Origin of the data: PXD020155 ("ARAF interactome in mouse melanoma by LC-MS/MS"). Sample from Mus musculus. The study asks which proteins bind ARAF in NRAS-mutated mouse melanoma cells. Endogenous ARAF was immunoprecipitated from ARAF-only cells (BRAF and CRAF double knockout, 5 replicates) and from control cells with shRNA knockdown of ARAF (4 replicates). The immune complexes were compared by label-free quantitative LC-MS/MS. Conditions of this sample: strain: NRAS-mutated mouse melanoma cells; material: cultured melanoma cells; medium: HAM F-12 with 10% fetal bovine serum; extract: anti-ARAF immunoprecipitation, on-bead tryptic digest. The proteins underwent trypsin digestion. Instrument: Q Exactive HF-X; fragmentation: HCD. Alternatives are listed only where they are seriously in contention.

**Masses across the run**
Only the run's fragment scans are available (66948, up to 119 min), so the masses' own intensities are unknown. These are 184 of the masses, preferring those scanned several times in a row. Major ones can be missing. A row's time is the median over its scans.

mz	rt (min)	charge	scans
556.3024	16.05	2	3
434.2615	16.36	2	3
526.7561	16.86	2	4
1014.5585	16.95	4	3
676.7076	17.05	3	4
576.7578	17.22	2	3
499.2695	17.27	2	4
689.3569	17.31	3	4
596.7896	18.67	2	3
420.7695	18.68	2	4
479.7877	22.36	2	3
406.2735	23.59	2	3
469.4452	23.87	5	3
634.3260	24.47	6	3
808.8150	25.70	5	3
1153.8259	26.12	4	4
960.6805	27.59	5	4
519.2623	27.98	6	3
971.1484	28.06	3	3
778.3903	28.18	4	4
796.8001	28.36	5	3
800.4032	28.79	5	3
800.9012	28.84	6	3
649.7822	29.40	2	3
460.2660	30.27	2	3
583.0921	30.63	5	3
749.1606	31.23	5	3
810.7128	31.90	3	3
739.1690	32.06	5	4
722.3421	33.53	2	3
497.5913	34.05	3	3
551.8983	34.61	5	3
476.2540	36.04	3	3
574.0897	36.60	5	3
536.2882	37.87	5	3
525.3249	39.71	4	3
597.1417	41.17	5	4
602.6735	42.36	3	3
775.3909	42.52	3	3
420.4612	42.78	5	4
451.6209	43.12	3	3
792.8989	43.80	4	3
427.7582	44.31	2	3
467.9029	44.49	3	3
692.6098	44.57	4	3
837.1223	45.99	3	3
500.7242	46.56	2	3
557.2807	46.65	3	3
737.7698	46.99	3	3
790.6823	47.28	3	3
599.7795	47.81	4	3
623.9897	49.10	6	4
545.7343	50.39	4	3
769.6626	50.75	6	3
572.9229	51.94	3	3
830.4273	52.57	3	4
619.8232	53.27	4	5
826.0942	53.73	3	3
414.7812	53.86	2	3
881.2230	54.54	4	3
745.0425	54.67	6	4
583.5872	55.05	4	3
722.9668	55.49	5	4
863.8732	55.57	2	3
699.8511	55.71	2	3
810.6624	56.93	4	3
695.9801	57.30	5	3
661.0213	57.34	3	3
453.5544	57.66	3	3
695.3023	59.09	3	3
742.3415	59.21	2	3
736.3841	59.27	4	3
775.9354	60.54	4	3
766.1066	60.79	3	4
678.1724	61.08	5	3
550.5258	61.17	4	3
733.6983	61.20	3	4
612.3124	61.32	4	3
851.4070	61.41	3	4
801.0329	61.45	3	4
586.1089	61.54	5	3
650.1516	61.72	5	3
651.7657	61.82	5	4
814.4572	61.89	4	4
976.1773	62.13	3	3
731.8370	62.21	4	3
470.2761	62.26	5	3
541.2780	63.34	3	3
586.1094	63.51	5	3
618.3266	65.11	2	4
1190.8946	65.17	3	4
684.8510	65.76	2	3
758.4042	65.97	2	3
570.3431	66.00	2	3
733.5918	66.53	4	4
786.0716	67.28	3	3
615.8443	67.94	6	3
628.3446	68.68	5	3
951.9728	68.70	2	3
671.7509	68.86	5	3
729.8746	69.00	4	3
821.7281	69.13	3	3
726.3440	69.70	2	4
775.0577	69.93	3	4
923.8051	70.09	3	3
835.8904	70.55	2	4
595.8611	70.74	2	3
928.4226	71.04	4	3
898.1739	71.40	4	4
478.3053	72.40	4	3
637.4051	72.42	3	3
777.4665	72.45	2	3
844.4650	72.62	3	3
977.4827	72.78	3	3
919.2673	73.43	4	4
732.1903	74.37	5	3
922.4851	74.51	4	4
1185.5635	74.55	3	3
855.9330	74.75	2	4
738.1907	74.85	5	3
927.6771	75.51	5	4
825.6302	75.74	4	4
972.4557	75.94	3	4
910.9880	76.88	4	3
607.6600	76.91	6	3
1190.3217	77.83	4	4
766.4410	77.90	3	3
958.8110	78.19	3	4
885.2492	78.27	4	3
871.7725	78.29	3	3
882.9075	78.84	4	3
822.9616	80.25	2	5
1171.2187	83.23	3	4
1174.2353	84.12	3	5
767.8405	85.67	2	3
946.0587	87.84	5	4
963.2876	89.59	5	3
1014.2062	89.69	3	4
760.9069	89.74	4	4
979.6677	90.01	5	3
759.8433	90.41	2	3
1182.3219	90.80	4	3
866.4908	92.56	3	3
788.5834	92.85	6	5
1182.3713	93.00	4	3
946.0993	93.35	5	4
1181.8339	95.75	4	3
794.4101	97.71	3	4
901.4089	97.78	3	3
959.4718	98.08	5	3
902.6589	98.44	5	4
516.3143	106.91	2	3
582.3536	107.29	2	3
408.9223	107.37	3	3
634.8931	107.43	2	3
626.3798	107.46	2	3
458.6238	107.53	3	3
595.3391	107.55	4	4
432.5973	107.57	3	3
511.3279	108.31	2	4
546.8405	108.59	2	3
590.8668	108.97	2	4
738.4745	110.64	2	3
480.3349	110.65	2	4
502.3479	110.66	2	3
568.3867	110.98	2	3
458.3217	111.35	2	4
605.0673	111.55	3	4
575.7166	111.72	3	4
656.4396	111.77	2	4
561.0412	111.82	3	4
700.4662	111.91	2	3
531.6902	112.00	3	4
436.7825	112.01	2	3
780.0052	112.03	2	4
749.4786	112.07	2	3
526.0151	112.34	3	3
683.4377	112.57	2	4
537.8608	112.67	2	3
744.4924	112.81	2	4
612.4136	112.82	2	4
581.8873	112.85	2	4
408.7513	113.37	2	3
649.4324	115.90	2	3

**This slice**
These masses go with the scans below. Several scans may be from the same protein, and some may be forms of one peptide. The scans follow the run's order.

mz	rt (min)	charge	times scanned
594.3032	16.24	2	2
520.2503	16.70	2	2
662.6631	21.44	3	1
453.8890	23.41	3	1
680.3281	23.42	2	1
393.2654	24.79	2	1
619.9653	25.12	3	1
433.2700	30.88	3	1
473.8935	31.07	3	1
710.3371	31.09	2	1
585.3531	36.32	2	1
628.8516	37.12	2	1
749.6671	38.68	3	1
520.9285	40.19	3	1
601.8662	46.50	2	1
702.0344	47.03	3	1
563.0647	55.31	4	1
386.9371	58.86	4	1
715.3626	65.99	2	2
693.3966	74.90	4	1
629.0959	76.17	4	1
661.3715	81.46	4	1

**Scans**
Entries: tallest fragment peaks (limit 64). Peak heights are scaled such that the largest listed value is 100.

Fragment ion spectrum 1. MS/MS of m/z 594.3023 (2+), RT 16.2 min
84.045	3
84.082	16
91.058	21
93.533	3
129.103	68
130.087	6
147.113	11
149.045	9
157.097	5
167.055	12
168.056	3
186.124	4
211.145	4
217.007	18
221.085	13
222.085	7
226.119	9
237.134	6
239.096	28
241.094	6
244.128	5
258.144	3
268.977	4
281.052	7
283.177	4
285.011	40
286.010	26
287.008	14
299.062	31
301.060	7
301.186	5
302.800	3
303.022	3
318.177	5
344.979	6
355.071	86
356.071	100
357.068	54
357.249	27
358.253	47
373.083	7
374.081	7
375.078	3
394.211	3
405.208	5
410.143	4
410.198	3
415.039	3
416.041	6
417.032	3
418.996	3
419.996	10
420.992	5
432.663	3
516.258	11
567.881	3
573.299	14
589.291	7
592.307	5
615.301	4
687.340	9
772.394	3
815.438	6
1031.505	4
Best hit: GVSEKNPASGNK
Confidence in the match: 99%
Alternative assignments: none found
From: PHD finger protein 20-like protein 1 (Phf20l1, Q8CCJ9)
Assignments:
84.045	imm. E-H2O
84.082	imm. K-NH3
129.103	a2
130.087	y1-NH3
147.113	y1
157.097	b2
226.119	b3-H2O
244.128	b3
318.177	y3
405.208	y4
516.258	y10++
573.299	y6
687.340	y7
815.438	y8
1031.505	y10

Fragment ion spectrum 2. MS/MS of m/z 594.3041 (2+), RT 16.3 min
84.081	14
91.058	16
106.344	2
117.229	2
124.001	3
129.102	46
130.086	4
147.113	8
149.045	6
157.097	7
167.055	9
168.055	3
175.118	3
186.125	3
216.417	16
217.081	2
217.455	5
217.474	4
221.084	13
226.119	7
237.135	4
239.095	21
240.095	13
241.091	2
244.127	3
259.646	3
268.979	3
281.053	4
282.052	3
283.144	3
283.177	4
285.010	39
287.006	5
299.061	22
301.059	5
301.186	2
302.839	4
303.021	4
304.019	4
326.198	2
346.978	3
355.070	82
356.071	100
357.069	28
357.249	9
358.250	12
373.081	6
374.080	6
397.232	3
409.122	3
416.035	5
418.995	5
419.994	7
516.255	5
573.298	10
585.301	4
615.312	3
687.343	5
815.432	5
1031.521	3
The same precursor as scan 1 and at about the same time. The peaks in common include scan 1's b2, b3, y1, y6, y7, y8, y10 and y10++.
Best hit: GVSEKNPASGNK
Confidence in the match: 99%
Alternative assignments: none found
From: PHD finger protein 20-like protein 1 (Phf20l1, Q8CCJ9)
Assignments:
84.081	imm. K-NH3
129.102	a2
130.086	y1-NH3
147.113	y1
157.097	b2
226.119	b3-H2O
244.127	b3
516.255	y10++
573.298	y6
585.301	p-H2O++
615.312	b6
687.343	y7
815.432	y8
1031.521	y10

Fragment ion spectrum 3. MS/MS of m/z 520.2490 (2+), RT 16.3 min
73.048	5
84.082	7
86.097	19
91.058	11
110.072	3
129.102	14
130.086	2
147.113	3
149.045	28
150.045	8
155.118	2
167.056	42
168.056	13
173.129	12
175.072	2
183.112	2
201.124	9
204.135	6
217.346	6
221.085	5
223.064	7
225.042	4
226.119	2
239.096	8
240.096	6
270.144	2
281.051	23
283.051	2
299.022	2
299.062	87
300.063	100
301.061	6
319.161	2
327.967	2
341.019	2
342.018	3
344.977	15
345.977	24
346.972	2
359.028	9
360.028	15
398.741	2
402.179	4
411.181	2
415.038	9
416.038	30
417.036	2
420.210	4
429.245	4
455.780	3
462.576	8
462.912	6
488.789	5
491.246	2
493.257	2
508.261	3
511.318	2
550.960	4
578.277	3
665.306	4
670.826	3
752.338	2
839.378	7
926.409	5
Best hit: LSSSSSATDGK
Confidence in the match: 90%
Alternative assignments: none found
From: PHD finger protein 20-like protein 1 (Phf20l1, Q8CCJ9)
Assignments:
84.082	imm. K-NH3
86.097	imm. L/I
129.102	y1-H2O
130.086	y1-NH3
147.113	y1
173.129	a2
183.112	b2-H2O
201.124	b2
204.135	y2
270.144	b3-H2O
319.161	y3
411.181	y9-H2O++
420.210	y4
491.246	y5
578.277	y6
665.306	y7
752.338	y8
839.378	y9
926.409	y10

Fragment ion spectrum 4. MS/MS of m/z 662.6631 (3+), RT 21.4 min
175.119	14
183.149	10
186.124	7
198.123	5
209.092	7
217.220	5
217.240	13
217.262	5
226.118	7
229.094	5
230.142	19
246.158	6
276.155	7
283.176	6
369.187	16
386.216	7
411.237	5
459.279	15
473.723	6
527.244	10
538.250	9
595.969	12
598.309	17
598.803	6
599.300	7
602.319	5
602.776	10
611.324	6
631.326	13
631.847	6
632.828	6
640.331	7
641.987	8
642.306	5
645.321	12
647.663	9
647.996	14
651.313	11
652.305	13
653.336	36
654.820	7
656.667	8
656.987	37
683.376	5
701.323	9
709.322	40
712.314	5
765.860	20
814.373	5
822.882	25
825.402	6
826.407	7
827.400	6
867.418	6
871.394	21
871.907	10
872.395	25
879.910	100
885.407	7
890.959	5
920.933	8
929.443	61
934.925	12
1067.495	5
Best hit: KVNNLNVEENNSGDQRR
Confidence in the match: 99%
Alternative assignments: none found
From: Melanoma-associated antigen D1 (Maged1, Q9QYH6)
Assignments:
175.119	y1
229.094	int NN
230.142	y3++
459.279	y3
473.723	y8++
538.250	y9++
602.776	y10++
631.326	y5
652.305	y11++
656.667	p-H2O+++
656.987	p-NH3+++
683.376	b6
701.323	y6-NH3
709.322	y12++
765.860	y13++
814.373	y14-NH3++
822.882	y14++
871.394	y15-NH3++
879.910	y15++
920.933	y16-NH3++
929.443	y16++

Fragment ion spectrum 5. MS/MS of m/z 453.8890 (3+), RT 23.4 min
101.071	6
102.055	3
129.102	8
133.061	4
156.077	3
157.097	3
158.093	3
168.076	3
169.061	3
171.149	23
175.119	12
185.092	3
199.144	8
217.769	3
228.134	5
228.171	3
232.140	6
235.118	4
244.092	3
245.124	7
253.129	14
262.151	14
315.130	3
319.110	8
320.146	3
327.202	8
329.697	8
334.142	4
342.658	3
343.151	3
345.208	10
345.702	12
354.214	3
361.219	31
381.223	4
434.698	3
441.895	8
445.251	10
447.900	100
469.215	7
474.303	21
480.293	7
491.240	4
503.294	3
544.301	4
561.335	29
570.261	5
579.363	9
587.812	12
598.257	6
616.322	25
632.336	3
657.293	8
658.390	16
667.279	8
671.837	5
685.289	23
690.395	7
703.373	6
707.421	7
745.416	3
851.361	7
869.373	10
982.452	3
Best hit: DQDQAVAEAERK
Confidence in the match: 90%
Alternative assignments: none found
From: PHD finger protein 20-like protein 1 (Phf20l1, Q8CCJ9)
Assignments:
101.071	imm. Q
102.055	imm. E
129.102	y1-H2O
244.092	b2
503.294	y4
632.336	y5
703.373	y6
Further peaks fit a co-eluting peptide: QGSGRESPSLVSR, 3+, precursor 453.90. Ions: y1 175.119, y2 262.151, y3 361.219, y4 474.303, y5 561.335, y6 658.390, y7 745.416

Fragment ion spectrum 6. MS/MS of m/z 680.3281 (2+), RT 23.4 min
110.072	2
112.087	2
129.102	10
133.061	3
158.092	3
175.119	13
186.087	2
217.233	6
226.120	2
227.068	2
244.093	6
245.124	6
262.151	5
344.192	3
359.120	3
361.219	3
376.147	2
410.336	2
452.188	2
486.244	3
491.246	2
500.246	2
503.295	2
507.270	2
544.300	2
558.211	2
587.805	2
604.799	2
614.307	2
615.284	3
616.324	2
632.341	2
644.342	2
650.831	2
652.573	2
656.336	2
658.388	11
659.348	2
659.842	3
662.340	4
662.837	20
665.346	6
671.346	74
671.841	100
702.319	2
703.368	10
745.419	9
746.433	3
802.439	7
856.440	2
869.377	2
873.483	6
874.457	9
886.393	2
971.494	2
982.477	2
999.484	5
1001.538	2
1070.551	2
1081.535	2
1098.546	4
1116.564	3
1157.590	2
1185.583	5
The same neutral mass as scan 5, in a different charge state and at about the same time. Recurring here: that scan's b2, y4, y5 and y6.
Best hit: DQDQAVAEAERK
Confidence in the match: 90%
Alternative assignments: none found
From: PHD finger protein 20-like protein 1 (Phf20l1, Q8CCJ9)
Assignments:
112.087	imm. R-NH3
129.102	y1-H2O
227.068	b2-NH3
244.093	b2
359.120	b3
503.295	y4
558.211	b5
614.307	y11-NH3++
632.341	y5
703.368	y6
802.439	y7
856.440	y8-NH3
873.483	y8
1001.538	y9
1098.546	y10-H2O
1116.564	y10
Further peaks fit a co-eluting peptide: QGSGRESPSLVSR, 2+, precursor 680.35. Ions: y1 175.119, b2 186.087, y2 262.151, y3 361.219, b5 486.244, b6 615.284, y6 658.388, b7 702.319, y7 745.419, y8 874.457, b10 999.484, b12 1185.583

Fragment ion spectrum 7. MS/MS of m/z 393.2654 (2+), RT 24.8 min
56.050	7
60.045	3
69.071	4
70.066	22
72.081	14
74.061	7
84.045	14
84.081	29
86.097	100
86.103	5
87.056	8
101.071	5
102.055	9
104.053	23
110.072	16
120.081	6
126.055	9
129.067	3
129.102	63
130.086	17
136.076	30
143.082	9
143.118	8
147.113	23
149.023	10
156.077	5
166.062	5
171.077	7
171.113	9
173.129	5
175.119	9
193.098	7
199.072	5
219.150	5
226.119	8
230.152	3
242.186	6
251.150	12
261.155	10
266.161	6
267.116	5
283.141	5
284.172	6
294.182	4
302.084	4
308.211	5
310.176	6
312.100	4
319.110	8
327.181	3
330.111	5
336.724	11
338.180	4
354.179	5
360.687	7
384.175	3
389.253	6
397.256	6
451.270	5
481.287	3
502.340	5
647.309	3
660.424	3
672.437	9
Best hit: IGILKNK
Confidence in the match: 95%
Alternative assignments: none found
From: PHD finger protein 20-like protein 1 (Phf20l1, Q8CCJ9)
Assignments:
84.081	imm. K-NH3
86.097	imm. L/I
87.056	imm. N
129.102	y1-H2O
130.086	y1-NH3
143.118	a2
147.113	y1
171.113	b2
261.155	y2
308.211	y5++
336.724	y6++
389.253	y3
502.340	y4
672.437	y6

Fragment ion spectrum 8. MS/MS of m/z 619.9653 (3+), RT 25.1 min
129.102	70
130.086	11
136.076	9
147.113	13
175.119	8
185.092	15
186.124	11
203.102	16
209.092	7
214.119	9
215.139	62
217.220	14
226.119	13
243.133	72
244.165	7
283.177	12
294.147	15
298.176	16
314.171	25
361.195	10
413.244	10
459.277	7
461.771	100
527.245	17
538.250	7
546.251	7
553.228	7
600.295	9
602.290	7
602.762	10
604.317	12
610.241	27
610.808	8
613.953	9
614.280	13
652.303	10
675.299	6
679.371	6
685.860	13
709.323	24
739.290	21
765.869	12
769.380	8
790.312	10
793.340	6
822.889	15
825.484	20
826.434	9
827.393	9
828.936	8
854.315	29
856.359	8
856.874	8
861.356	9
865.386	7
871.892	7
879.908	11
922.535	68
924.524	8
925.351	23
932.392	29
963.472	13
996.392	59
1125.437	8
Compared with scan 4, the neutral mass is about 128.09 Da lighter. The peaks in common include scan 4's y3, y9++, y10++, y11++, y12++, y13++, y14++ and y15++.
Best hit: VNNLNVEENNSGDQRR
Confidence in the match: 90%
Alternative assignments: none found
From: Melanoma-associated antigen D1 (Maged1, Q9QYH6)
Assignments:
175.119	y1
186.124	a2
214.119	b2
459.277	y3
538.250	y9++
602.762	y10++
613.953	p-H2O+++
652.303	y11++
709.323	y12++
765.869	y13++
822.889	y14++
879.908	y15++

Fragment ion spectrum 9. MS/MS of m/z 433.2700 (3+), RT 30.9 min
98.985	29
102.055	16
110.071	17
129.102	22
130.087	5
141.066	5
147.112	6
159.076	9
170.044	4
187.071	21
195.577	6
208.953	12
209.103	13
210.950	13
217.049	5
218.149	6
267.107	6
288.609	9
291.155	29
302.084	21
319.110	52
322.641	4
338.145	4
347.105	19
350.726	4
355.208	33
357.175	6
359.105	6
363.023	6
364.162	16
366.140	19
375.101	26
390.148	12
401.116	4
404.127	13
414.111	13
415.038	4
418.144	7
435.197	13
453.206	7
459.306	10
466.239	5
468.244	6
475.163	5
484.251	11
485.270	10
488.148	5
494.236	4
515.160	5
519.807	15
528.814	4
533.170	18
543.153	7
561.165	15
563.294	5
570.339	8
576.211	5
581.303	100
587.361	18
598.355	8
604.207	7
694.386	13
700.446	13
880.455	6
Best hit: KLNEILQVRGK
Confidence in the match: 90%
Alternative assignments: none found
From: Eukaryotic translation initiation factor 3 subunit C (Eif3c, Q8R1B4)
Assignments:
102.055	imm. E
129.102	y1-H2O
130.087	y1-NH3
147.112	y1
350.726	y6++
459.306	y4
468.244	b4-NH3
485.270	b4
519.807	y9-H2O++
528.814	y9++
570.339	y5-NH3
587.361	y5
598.355	b5
700.446	y6

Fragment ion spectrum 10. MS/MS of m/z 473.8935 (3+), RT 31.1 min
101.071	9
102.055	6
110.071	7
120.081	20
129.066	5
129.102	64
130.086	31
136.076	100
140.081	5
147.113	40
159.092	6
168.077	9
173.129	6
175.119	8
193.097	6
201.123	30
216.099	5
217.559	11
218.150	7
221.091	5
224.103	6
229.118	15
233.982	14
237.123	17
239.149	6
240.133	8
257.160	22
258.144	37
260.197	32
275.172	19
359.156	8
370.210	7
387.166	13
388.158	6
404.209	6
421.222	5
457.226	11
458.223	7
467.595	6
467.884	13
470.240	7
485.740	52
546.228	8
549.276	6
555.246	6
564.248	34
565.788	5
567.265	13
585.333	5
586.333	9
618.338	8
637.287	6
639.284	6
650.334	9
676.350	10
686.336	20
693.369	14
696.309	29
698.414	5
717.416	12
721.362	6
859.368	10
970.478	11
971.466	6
Best hit: QGTYGGYFRDQK
Confidence in the match: 99%
Alternative assignments: none found
From: Eukaryotic translation initiation factor 3 subunit C (Eif3c, Q8R1B4)
Assignments:
101.071	a1
120.081	imm. F
129.102	y1-H2O
130.086	y1-NH3
136.076	imm. Y
147.113	y1
168.077	b2-H2O
193.097	int YG-CO
221.091	int YG
257.160	y2-H2O
258.144	y2-NH3
275.172	y2
457.226	y7++
467.884	p-H2O+++
485.740	y8++
546.228	b6-H2O
564.248	b6
567.265	y9++
637.287	b11++
676.350	y5-NH3
693.369	y5
970.478	y8

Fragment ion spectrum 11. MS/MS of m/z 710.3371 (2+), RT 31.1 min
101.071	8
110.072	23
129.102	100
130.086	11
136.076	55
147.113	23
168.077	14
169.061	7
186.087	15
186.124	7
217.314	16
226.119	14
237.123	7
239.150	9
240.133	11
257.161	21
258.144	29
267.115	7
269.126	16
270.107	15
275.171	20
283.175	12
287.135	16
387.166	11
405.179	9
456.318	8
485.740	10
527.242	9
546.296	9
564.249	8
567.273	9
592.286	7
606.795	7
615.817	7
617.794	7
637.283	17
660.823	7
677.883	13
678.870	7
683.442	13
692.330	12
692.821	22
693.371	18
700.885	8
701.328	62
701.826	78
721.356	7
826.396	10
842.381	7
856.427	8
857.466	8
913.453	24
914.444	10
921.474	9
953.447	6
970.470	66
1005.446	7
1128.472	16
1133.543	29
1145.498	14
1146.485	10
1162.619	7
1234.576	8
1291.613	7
The same neutral mass as scan 10, in a different charge state and at about the same time. Recurring here: scan 10's b6, b11++, y1, y2, y5, y8, y8++ and y9++.
Best hit: QGTYGGYFRDQK
Confidence in the match: 99%
Alternative assignments: none found
From: Eukaryotic translation initiation factor 3 subunit C (Eif3c, Q8R1B4)
Assignments:
101.071	a1
129.102	y1-H2O
130.086	y1-NH3
136.076	imm. Y
147.113	y1
168.077	b2-H2O
169.061	b2-NH3
186.087	b2
257.161	y2-H2O
258.144	y2-NH3
269.126	b3-H2O
270.107	b3-NH3
275.171	y2
287.135	b3
485.740	y8++
546.296	y4
564.249	b6
567.273	y9++
617.794	y10++
637.283	b11++
693.371	y5
701.328	p-H2O++
701.826	p-NH3++
856.427	y6
913.453	y7
953.447	y8-NH3
970.470	y8
1128.472	b10-NH3
1133.543	y9
1145.498	b10
1234.576	y10
1291.613	y11

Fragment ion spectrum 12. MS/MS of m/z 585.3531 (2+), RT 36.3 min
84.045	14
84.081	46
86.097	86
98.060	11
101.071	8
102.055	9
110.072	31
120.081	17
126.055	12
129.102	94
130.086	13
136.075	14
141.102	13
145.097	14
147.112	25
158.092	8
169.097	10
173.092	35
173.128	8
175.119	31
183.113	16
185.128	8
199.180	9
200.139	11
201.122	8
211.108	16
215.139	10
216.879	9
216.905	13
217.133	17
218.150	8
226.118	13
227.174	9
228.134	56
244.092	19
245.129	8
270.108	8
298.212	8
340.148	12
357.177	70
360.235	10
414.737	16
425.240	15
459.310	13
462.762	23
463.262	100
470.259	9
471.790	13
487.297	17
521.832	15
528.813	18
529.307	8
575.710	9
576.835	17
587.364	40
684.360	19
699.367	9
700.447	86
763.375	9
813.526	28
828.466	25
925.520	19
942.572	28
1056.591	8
Compared with scan 9, the neutral mass is about 128.10 Da lighter. Recurring here: that scan's y1, y4, y5, y6 and y9++. Shifted by that mass: that scan's b4 to 357.177 (b3 here), b5 to 470.259 (b4 here).
Best hit: LNEILQVRGK
Confidence in the match: 99%
Alternative assignments: none found
From: Eukaryotic translation initiation factor 3 subunit C (Eif3c, Q8R1B4)
Assignments:
84.045	imm. E-H2O
84.081	imm. K-NH3
86.097	imm. L/I
101.071	imm. Q
102.055	imm. E
129.102	y1-H2O
130.086	y1-NH3
147.112	y1
199.180	int IL-CO
200.139	a2
211.108	b2-NH3
227.174	int IL
228.134	b2
244.092	int NE
340.148	b3-NH3
357.177	b3
360.235	y3
459.310	y4
470.259	b4
471.790	y8++
528.813	y9++
576.835	p-NH3++
587.364	y5
700.447	y6
813.526	y7
942.572	y8

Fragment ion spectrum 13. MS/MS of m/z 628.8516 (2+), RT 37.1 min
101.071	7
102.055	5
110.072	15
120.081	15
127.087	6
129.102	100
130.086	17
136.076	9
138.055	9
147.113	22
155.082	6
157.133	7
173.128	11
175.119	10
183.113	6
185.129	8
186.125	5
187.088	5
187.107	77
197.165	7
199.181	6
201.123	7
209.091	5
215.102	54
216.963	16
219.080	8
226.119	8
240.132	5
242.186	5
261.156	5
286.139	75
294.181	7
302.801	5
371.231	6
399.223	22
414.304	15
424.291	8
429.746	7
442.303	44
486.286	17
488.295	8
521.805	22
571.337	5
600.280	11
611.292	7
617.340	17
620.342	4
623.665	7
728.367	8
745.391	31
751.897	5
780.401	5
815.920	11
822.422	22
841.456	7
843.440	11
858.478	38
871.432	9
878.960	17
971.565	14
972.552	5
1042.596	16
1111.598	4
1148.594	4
Best hit: DVALLQERANK
Confidence in the match: 95%
Alternative assignments: none found
From: Melanoma-associated antigen D1 (Maged1, Q9QYH6)
Assignments:
101.071	imm. Q
102.055	imm. E
129.102	y1-H2O
130.086	y1-NH3
147.113	y1
157.133	int AL-CO
185.129	int AL
187.107	a2
215.102	b2
261.156	y2
286.139	b3
371.231	a4
399.223	b4
429.746	y7++
486.286	y8++
488.295	y4
521.805	y9++
571.337	y10++
617.340	y5
620.342	p-NH3++
728.367	y6-NH3
745.391	y6
841.456	y7-NH3
858.478	y7
971.565	y8
1042.596	y9

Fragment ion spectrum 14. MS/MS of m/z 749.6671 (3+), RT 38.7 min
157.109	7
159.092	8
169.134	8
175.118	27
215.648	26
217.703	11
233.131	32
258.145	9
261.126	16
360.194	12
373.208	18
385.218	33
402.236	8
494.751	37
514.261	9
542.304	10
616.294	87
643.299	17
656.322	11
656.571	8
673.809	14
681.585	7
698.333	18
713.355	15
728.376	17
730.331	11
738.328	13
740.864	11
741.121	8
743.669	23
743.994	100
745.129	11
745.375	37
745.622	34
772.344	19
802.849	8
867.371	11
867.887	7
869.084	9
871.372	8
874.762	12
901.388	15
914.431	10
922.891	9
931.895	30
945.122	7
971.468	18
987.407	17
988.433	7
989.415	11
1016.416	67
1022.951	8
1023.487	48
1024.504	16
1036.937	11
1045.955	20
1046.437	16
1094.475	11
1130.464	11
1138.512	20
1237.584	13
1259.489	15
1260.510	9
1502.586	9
Best hit: RLDEEEEDNEGGEWERVR
Confidence in the match: 99%
Alternative assignments: none found
From: Eukaryotic translation initiation factor 3 subunit C (Eif3c, Q8R1B4)
Assignments:
157.109	y1-H2O
159.092	imm. W
175.118	y1
215.648	y3++
373.208	y5++
385.218	b3
494.751	y8++
514.261	b4
542.304	y4-NH3
616.294	y10++
643.299	b5
673.809	y11++
728.376	y5-NH3
738.328	y12++
743.669	p-H2O+++
743.994	p-NH3+++
772.344	b6
802.849	y13++
867.371	y14++
901.388	b7
922.891	y15-H2O++
931.895	y15++
971.468	y8-NH3
987.407	b16++
1016.416	b8
1036.937	b17++
1045.955	y17++
1130.464	b9
1259.489	b10
1502.586	b13

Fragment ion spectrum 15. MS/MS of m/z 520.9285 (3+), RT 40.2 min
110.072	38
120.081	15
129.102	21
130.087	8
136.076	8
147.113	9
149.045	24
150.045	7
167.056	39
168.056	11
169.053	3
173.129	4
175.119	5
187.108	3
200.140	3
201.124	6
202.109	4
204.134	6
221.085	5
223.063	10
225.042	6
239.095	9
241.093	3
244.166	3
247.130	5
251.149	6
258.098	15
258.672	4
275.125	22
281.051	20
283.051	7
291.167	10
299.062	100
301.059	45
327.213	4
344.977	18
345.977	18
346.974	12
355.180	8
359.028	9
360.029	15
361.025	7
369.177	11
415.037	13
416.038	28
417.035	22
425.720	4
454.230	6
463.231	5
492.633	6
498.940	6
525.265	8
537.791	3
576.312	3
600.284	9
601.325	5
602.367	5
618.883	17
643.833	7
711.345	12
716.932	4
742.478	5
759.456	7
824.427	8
Best hit: HHPDLHLWAYSGK
Confidence in the match: 99%
Alternative assignments: none found
From: PHD finger protein 20-like protein 1 (Phf20l1, Q8CCJ9)
Assignments:
110.072	imm. H
129.102	y1-H2O
130.087	y1-NH3
136.076	imm. Y
147.113	y1
187.108	y2-NH3
204.134	y2
247.130	a2
275.125	b2
291.167	y3
369.177	b6++
425.720	b7++
454.230	y4
463.231	int HPDL
525.265	y5
537.791	y9++
576.312	int PDLHL
600.284	b5
643.833	y11++
711.345	y6
824.427	y7

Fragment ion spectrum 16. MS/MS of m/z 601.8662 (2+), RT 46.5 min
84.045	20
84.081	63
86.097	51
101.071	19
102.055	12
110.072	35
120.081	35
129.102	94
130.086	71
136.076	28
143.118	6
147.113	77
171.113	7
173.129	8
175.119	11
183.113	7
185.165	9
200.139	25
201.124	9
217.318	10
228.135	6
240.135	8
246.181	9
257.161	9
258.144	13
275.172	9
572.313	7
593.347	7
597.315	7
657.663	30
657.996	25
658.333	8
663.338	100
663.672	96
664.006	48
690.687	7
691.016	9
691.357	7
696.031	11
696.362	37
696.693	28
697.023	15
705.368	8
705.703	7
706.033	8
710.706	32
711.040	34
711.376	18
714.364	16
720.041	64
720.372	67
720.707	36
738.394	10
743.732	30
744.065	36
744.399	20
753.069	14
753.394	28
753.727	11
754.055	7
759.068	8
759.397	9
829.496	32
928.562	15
Best hit: VLRFIAEVQK
Confidence in the match: 90%
Alternative assignments: none found
From: Melanoma-associated antigen D1 (Maged1, Q9QYH6)
Assignments:
84.045	imm. E-H2O
84.081	imm. K-NH3
86.097	imm. L/I
101.071	imm. Q
102.055	imm. E
120.081	imm. F
129.102	y1-H2O
130.086	y1-NH3
147.113	y1
185.165	a2
257.161	y2-H2O
258.144	y2-NH3
275.172	y2
593.347	p-NH3++
829.496	b7
928.562	b8

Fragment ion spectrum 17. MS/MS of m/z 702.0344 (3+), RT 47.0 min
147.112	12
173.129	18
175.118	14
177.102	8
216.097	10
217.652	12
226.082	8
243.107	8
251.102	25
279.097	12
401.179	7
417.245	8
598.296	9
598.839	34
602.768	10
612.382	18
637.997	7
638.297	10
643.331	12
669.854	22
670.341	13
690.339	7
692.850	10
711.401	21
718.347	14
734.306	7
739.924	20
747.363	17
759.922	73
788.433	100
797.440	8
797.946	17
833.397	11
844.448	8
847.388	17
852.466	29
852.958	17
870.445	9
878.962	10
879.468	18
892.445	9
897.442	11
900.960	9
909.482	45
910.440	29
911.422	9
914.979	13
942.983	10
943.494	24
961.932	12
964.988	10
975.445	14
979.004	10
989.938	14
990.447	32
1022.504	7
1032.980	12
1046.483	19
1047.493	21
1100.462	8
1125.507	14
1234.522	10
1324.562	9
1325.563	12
Best hit: ASQNQGPPQPRDVALLQER
Confidence in the match: 90%
Alternative assignments: none found
From: Melanoma-associated antigen D1 (Maged1, Q9QYH6)
Assignments:
175.118	y1
401.179	b4
598.839	y10++
711.401	y12++
759.922	y13++
788.433	y14++
852.466	y15++
892.445	b17-NH3++
900.960	b17++
909.482	y16++
964.988	y17-NH3++

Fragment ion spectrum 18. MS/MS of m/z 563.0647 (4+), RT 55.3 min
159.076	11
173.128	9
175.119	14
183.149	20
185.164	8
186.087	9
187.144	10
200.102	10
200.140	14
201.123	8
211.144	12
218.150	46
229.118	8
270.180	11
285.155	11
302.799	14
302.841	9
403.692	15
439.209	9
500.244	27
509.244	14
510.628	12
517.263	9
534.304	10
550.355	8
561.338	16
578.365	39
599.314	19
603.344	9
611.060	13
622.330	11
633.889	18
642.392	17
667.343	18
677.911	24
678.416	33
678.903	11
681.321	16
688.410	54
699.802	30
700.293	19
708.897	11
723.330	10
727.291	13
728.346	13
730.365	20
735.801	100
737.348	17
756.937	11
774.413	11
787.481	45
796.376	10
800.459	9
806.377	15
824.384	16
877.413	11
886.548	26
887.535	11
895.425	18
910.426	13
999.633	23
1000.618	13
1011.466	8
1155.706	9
Best hit: VGHGGTLDSAAQGVLVVGIGRGTK
Confidence in the match: 90%
Alternative assignments: none found
From: Pseudouridylate synthase TRUB1 (Trub1, Q8C0D0)
Assignments:
270.180	int GVL
285.155	int QGV
403.692	b9-H2O++
439.209	b10-H2O++
509.244	b6
578.365	y12++
622.330	b7
633.889	y13-NH3++
642.392	y13++
677.911	y14++
678.416	y14++ M+1
688.410	y7
737.348	b8
756.937	y16++
787.481	y8
806.377	b9-H2O
824.384	b9
877.413	b10-H2O
886.548	y9
895.425	b10
999.633	y10
1155.706	y12

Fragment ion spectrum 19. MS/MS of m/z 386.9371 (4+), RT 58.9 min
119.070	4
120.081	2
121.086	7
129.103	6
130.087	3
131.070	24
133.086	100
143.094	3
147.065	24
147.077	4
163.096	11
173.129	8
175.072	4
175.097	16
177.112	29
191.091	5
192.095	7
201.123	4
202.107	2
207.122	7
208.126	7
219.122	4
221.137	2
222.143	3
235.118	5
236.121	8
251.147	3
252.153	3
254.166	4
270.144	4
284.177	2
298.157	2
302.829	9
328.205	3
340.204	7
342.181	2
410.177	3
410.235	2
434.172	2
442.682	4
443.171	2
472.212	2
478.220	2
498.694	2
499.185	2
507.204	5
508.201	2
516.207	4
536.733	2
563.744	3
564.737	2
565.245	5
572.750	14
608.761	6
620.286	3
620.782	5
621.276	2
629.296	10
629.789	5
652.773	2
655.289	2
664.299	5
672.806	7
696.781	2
Best hit: ISSLLEEQFQQGK and a calcium ion in place of two protons (+37.947 Da), position not fixed by the fragments
Confidence in the match: 30%
Alternative assignments: none found
From: Small ribosomal subunit protein eS8 (Rps8, P62242), if the peptide is right
Assignments:
120.081	imm. F
129.103	y1-H2O
130.087	y1-NH3
173.129	a2
201.123	b2
270.144	b3-H2O
507.204	y8-H2O++
516.207	y8++
563.744	y9-H2O++
572.750	y9++
620.286	y10-H2O++
620.782	y10-NH3++
629.296	y10++
664.299	y11-NH3++
672.806	y11++

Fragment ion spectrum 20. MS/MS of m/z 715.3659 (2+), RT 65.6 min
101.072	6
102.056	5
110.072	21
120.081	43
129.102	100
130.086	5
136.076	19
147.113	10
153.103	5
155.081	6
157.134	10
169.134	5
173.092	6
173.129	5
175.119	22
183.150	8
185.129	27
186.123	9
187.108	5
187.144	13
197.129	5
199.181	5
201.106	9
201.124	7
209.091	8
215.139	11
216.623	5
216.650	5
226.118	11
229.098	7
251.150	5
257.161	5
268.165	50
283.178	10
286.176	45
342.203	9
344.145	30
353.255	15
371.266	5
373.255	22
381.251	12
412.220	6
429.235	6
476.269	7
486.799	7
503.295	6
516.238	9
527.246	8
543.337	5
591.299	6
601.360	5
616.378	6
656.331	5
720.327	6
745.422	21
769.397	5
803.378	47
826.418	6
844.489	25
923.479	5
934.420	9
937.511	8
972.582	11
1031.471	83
Best hit: LATLPMPDDSLEK
Confidence in the match: 99%
Alternative assignments: none found
From: PHD finger protein 20-like protein 1 (Phf20l1, Q8CCJ9)
Assignments:
102.056	imm. E
129.102	y1-H2O
130.086	y1-NH3
147.113	y1
157.134	a2
185.129	b2
268.165	b3-H2O
286.176	b3
381.251	b4-H2O
476.269	y4
516.238	y9++
591.299	y5
803.378	y7
934.420	y8
1031.471	y9

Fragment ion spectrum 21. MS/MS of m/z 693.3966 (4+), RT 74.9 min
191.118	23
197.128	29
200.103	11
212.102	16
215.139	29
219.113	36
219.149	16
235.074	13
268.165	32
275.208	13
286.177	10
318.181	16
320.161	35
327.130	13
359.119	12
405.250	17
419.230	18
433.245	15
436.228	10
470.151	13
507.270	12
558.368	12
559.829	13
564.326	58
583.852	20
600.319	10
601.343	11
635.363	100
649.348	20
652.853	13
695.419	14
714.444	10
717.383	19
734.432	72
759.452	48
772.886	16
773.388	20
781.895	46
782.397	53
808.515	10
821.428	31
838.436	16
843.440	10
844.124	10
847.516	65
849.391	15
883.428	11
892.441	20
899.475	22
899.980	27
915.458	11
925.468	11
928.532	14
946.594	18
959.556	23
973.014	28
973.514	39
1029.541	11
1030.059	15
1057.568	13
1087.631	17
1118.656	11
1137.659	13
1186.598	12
Best hit: KIVSTHHLLADVYGVTEVLHGLQLK
Confidence in the match: 60%
Alternative assignments: none found
From: PHD finger protein 20-like protein 1 (Phf20l1, Q8CCJ9), if the peptide is right
Assignments:
558.368	y5
695.419	y6
808.515	y7
973.014	b18-H2O++
973.514	b18-NH3++
1030.059	b19-NH3++
1137.659	y10

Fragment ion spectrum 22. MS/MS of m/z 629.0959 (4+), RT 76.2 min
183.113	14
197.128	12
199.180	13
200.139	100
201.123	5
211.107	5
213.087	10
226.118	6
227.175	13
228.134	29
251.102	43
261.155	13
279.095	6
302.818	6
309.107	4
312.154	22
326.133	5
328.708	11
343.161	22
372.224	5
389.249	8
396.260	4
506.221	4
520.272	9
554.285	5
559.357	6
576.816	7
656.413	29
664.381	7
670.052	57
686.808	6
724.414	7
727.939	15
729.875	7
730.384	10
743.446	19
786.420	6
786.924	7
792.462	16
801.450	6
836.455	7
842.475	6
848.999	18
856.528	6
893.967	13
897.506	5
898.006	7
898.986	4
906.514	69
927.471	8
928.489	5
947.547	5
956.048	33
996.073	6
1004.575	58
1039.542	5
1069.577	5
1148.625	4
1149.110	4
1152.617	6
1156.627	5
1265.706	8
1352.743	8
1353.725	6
Best hit: NIDYPVDLEISRELLSPGIKNK
Confidence in the match: 99%
Alternative assignments: none found
From: Ubiquitin carboxyl-terminal hydrolase 10 (Usp10, P52479)
Assignments:
183.113	int IS-H2O
197.128	int PV
199.180	int LL-CO
200.139	a2
201.123	int IS
211.107	b2-NH3
227.175	int LL
228.134	b2
251.102	int DY-CO
261.155	y2
279.095	int DY
312.154	int PVD
326.133	b3-NH3
328.708	y6++
343.161	b3
372.224	y7++
389.249	y3
396.260	int PGIK
506.221	b4
554.285	int PVDLE
559.357	y5
656.413	y6
670.052	y18+++
724.414	y19+++
727.939	y13++
743.446	y7
792.462	y14++
848.999	y15++
856.528	y8
897.506	y16-H2O++
898.006	y16-NH3++
906.514	y16++
947.547	y17-NH3++
956.048	y17++
996.073	y18-NH3++
1004.575	y18++

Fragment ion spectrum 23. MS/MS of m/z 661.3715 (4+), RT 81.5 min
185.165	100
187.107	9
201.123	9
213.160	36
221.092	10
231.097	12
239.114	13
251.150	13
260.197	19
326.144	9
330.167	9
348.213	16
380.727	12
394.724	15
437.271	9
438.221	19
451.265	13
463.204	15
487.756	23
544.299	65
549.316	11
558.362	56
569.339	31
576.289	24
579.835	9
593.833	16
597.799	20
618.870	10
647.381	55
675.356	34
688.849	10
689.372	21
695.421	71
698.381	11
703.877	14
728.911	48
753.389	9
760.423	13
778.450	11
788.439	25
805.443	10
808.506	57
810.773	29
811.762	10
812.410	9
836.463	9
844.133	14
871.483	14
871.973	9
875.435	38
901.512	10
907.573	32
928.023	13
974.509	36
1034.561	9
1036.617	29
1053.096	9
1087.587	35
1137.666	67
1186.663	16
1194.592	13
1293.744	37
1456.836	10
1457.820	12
Best hit: IVSTHHLLADVYGVTEVLHGLQLK
Confidence in the match: 99%
Alternative assignments: none found
From: PHD finger protein 20-like protein 1 (Phf20l1, Q8CCJ9)
Assignments:
185.165	a2
187.107	int VS
201.123	int VT
213.160	b2
221.092	int YG
231.097	int TE
239.114	int TH
251.150	int HL
260.197	y2
326.144	int STH
330.167	int VTE
348.213	y6++
394.724	b7++
451.265	b8++
463.204	int STHH
544.299	b10++
558.362	y5
569.339	y10++
593.833	b11++
618.870	y11++
647.381	y12++
675.356	b6
695.421	y6
703.877	b13++
728.911	y13++
778.450	y14++
788.439	b7
808.506	y7
810.773	y22+++
871.483	y16++
907.573	y8
928.023	y17++
1036.617	y9
1053.096	y19++
1087.587	b10
1137.666	y10
1186.663	b11
1293.744	y12

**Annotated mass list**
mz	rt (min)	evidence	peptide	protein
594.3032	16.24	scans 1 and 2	GVSEKNPASGNK	Phf20l1
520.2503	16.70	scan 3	LSSSSSATDGK	Phf20l1
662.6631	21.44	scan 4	KVNNLNVEENNSGDQRR	Maged1
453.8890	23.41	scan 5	DQDQAVAEAERK	Phf20l1
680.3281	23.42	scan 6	DQDQAVAEAERK	Phf20l1
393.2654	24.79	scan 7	IGILKNK	Phf20l1
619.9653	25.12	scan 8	VNNLNVEENNSGDQRR	Maged1
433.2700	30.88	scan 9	KLNEILQVRGK	Eif3c
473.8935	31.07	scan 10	QGTYGGYFRDQK	Eif3c
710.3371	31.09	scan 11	QGTYGGYFRDQK	Eif3c
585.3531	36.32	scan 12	LNEILQVRGK	Eif3c
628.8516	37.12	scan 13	DVALLQERANK	Maged1
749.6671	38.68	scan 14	RLDEEEEDNEGGEWERVR	Eif3c
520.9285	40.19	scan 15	HHPDLHLWAYSGK	Phf20l1
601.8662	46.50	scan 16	VLRFIAEVQK	Maged1
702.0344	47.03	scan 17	ASQNQGPPQPRDVALLQER	Maged1
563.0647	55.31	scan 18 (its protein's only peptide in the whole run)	VGHGGTLDSAAQGVLVVGIGRGTK	Trub1 (rests on one peptide)
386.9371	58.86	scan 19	ISSLLEEQFQQGK and a calcium ion in place of two protons (+37.947 Da), position not fixed by the fragments (only a guess)	Rps8, if the peptide is right
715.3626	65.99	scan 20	LATLPMPDDSLEK	Phf20l1
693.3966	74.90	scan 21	KIVSTHHLLADVYGVTEVLHGLQLK (uncertain)	Phf20l1, if the peptide is right
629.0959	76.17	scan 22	NIDYPVDLEISRELLSPGIKNK	Usp10
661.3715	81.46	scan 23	IVSTHHLLADVYGVTEVLHGLQLK	Phf20l1

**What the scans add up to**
- Scans 1, 2, 3, 5, 6, 7, 15, 20 and 23: 7 peptides of PHD finger protein 20-like protein 1 (Phf20l1, Q8CCJ9). These scans cover residues 417-440, 768-811, 814-825 and 908-919 of its 1013 residues. Scan 21 may belong here too.
- Scans 4, 8, 13, 16 and 17: 5 peptides of Melanoma-associated antigen D1 (Maged1, Q9QYH6). These scans cover residues 246-262, 453-474 and 644-653 of its 775 residues.
- Scans 9, 10, 11, 12 and 14: 4 peptides of Eukaryotic translation initiation factor 3 subunit C (Eif3c, Q8R1B4). These scans cover residues 286-303, 330-340 and 876-887 of its 911 residues.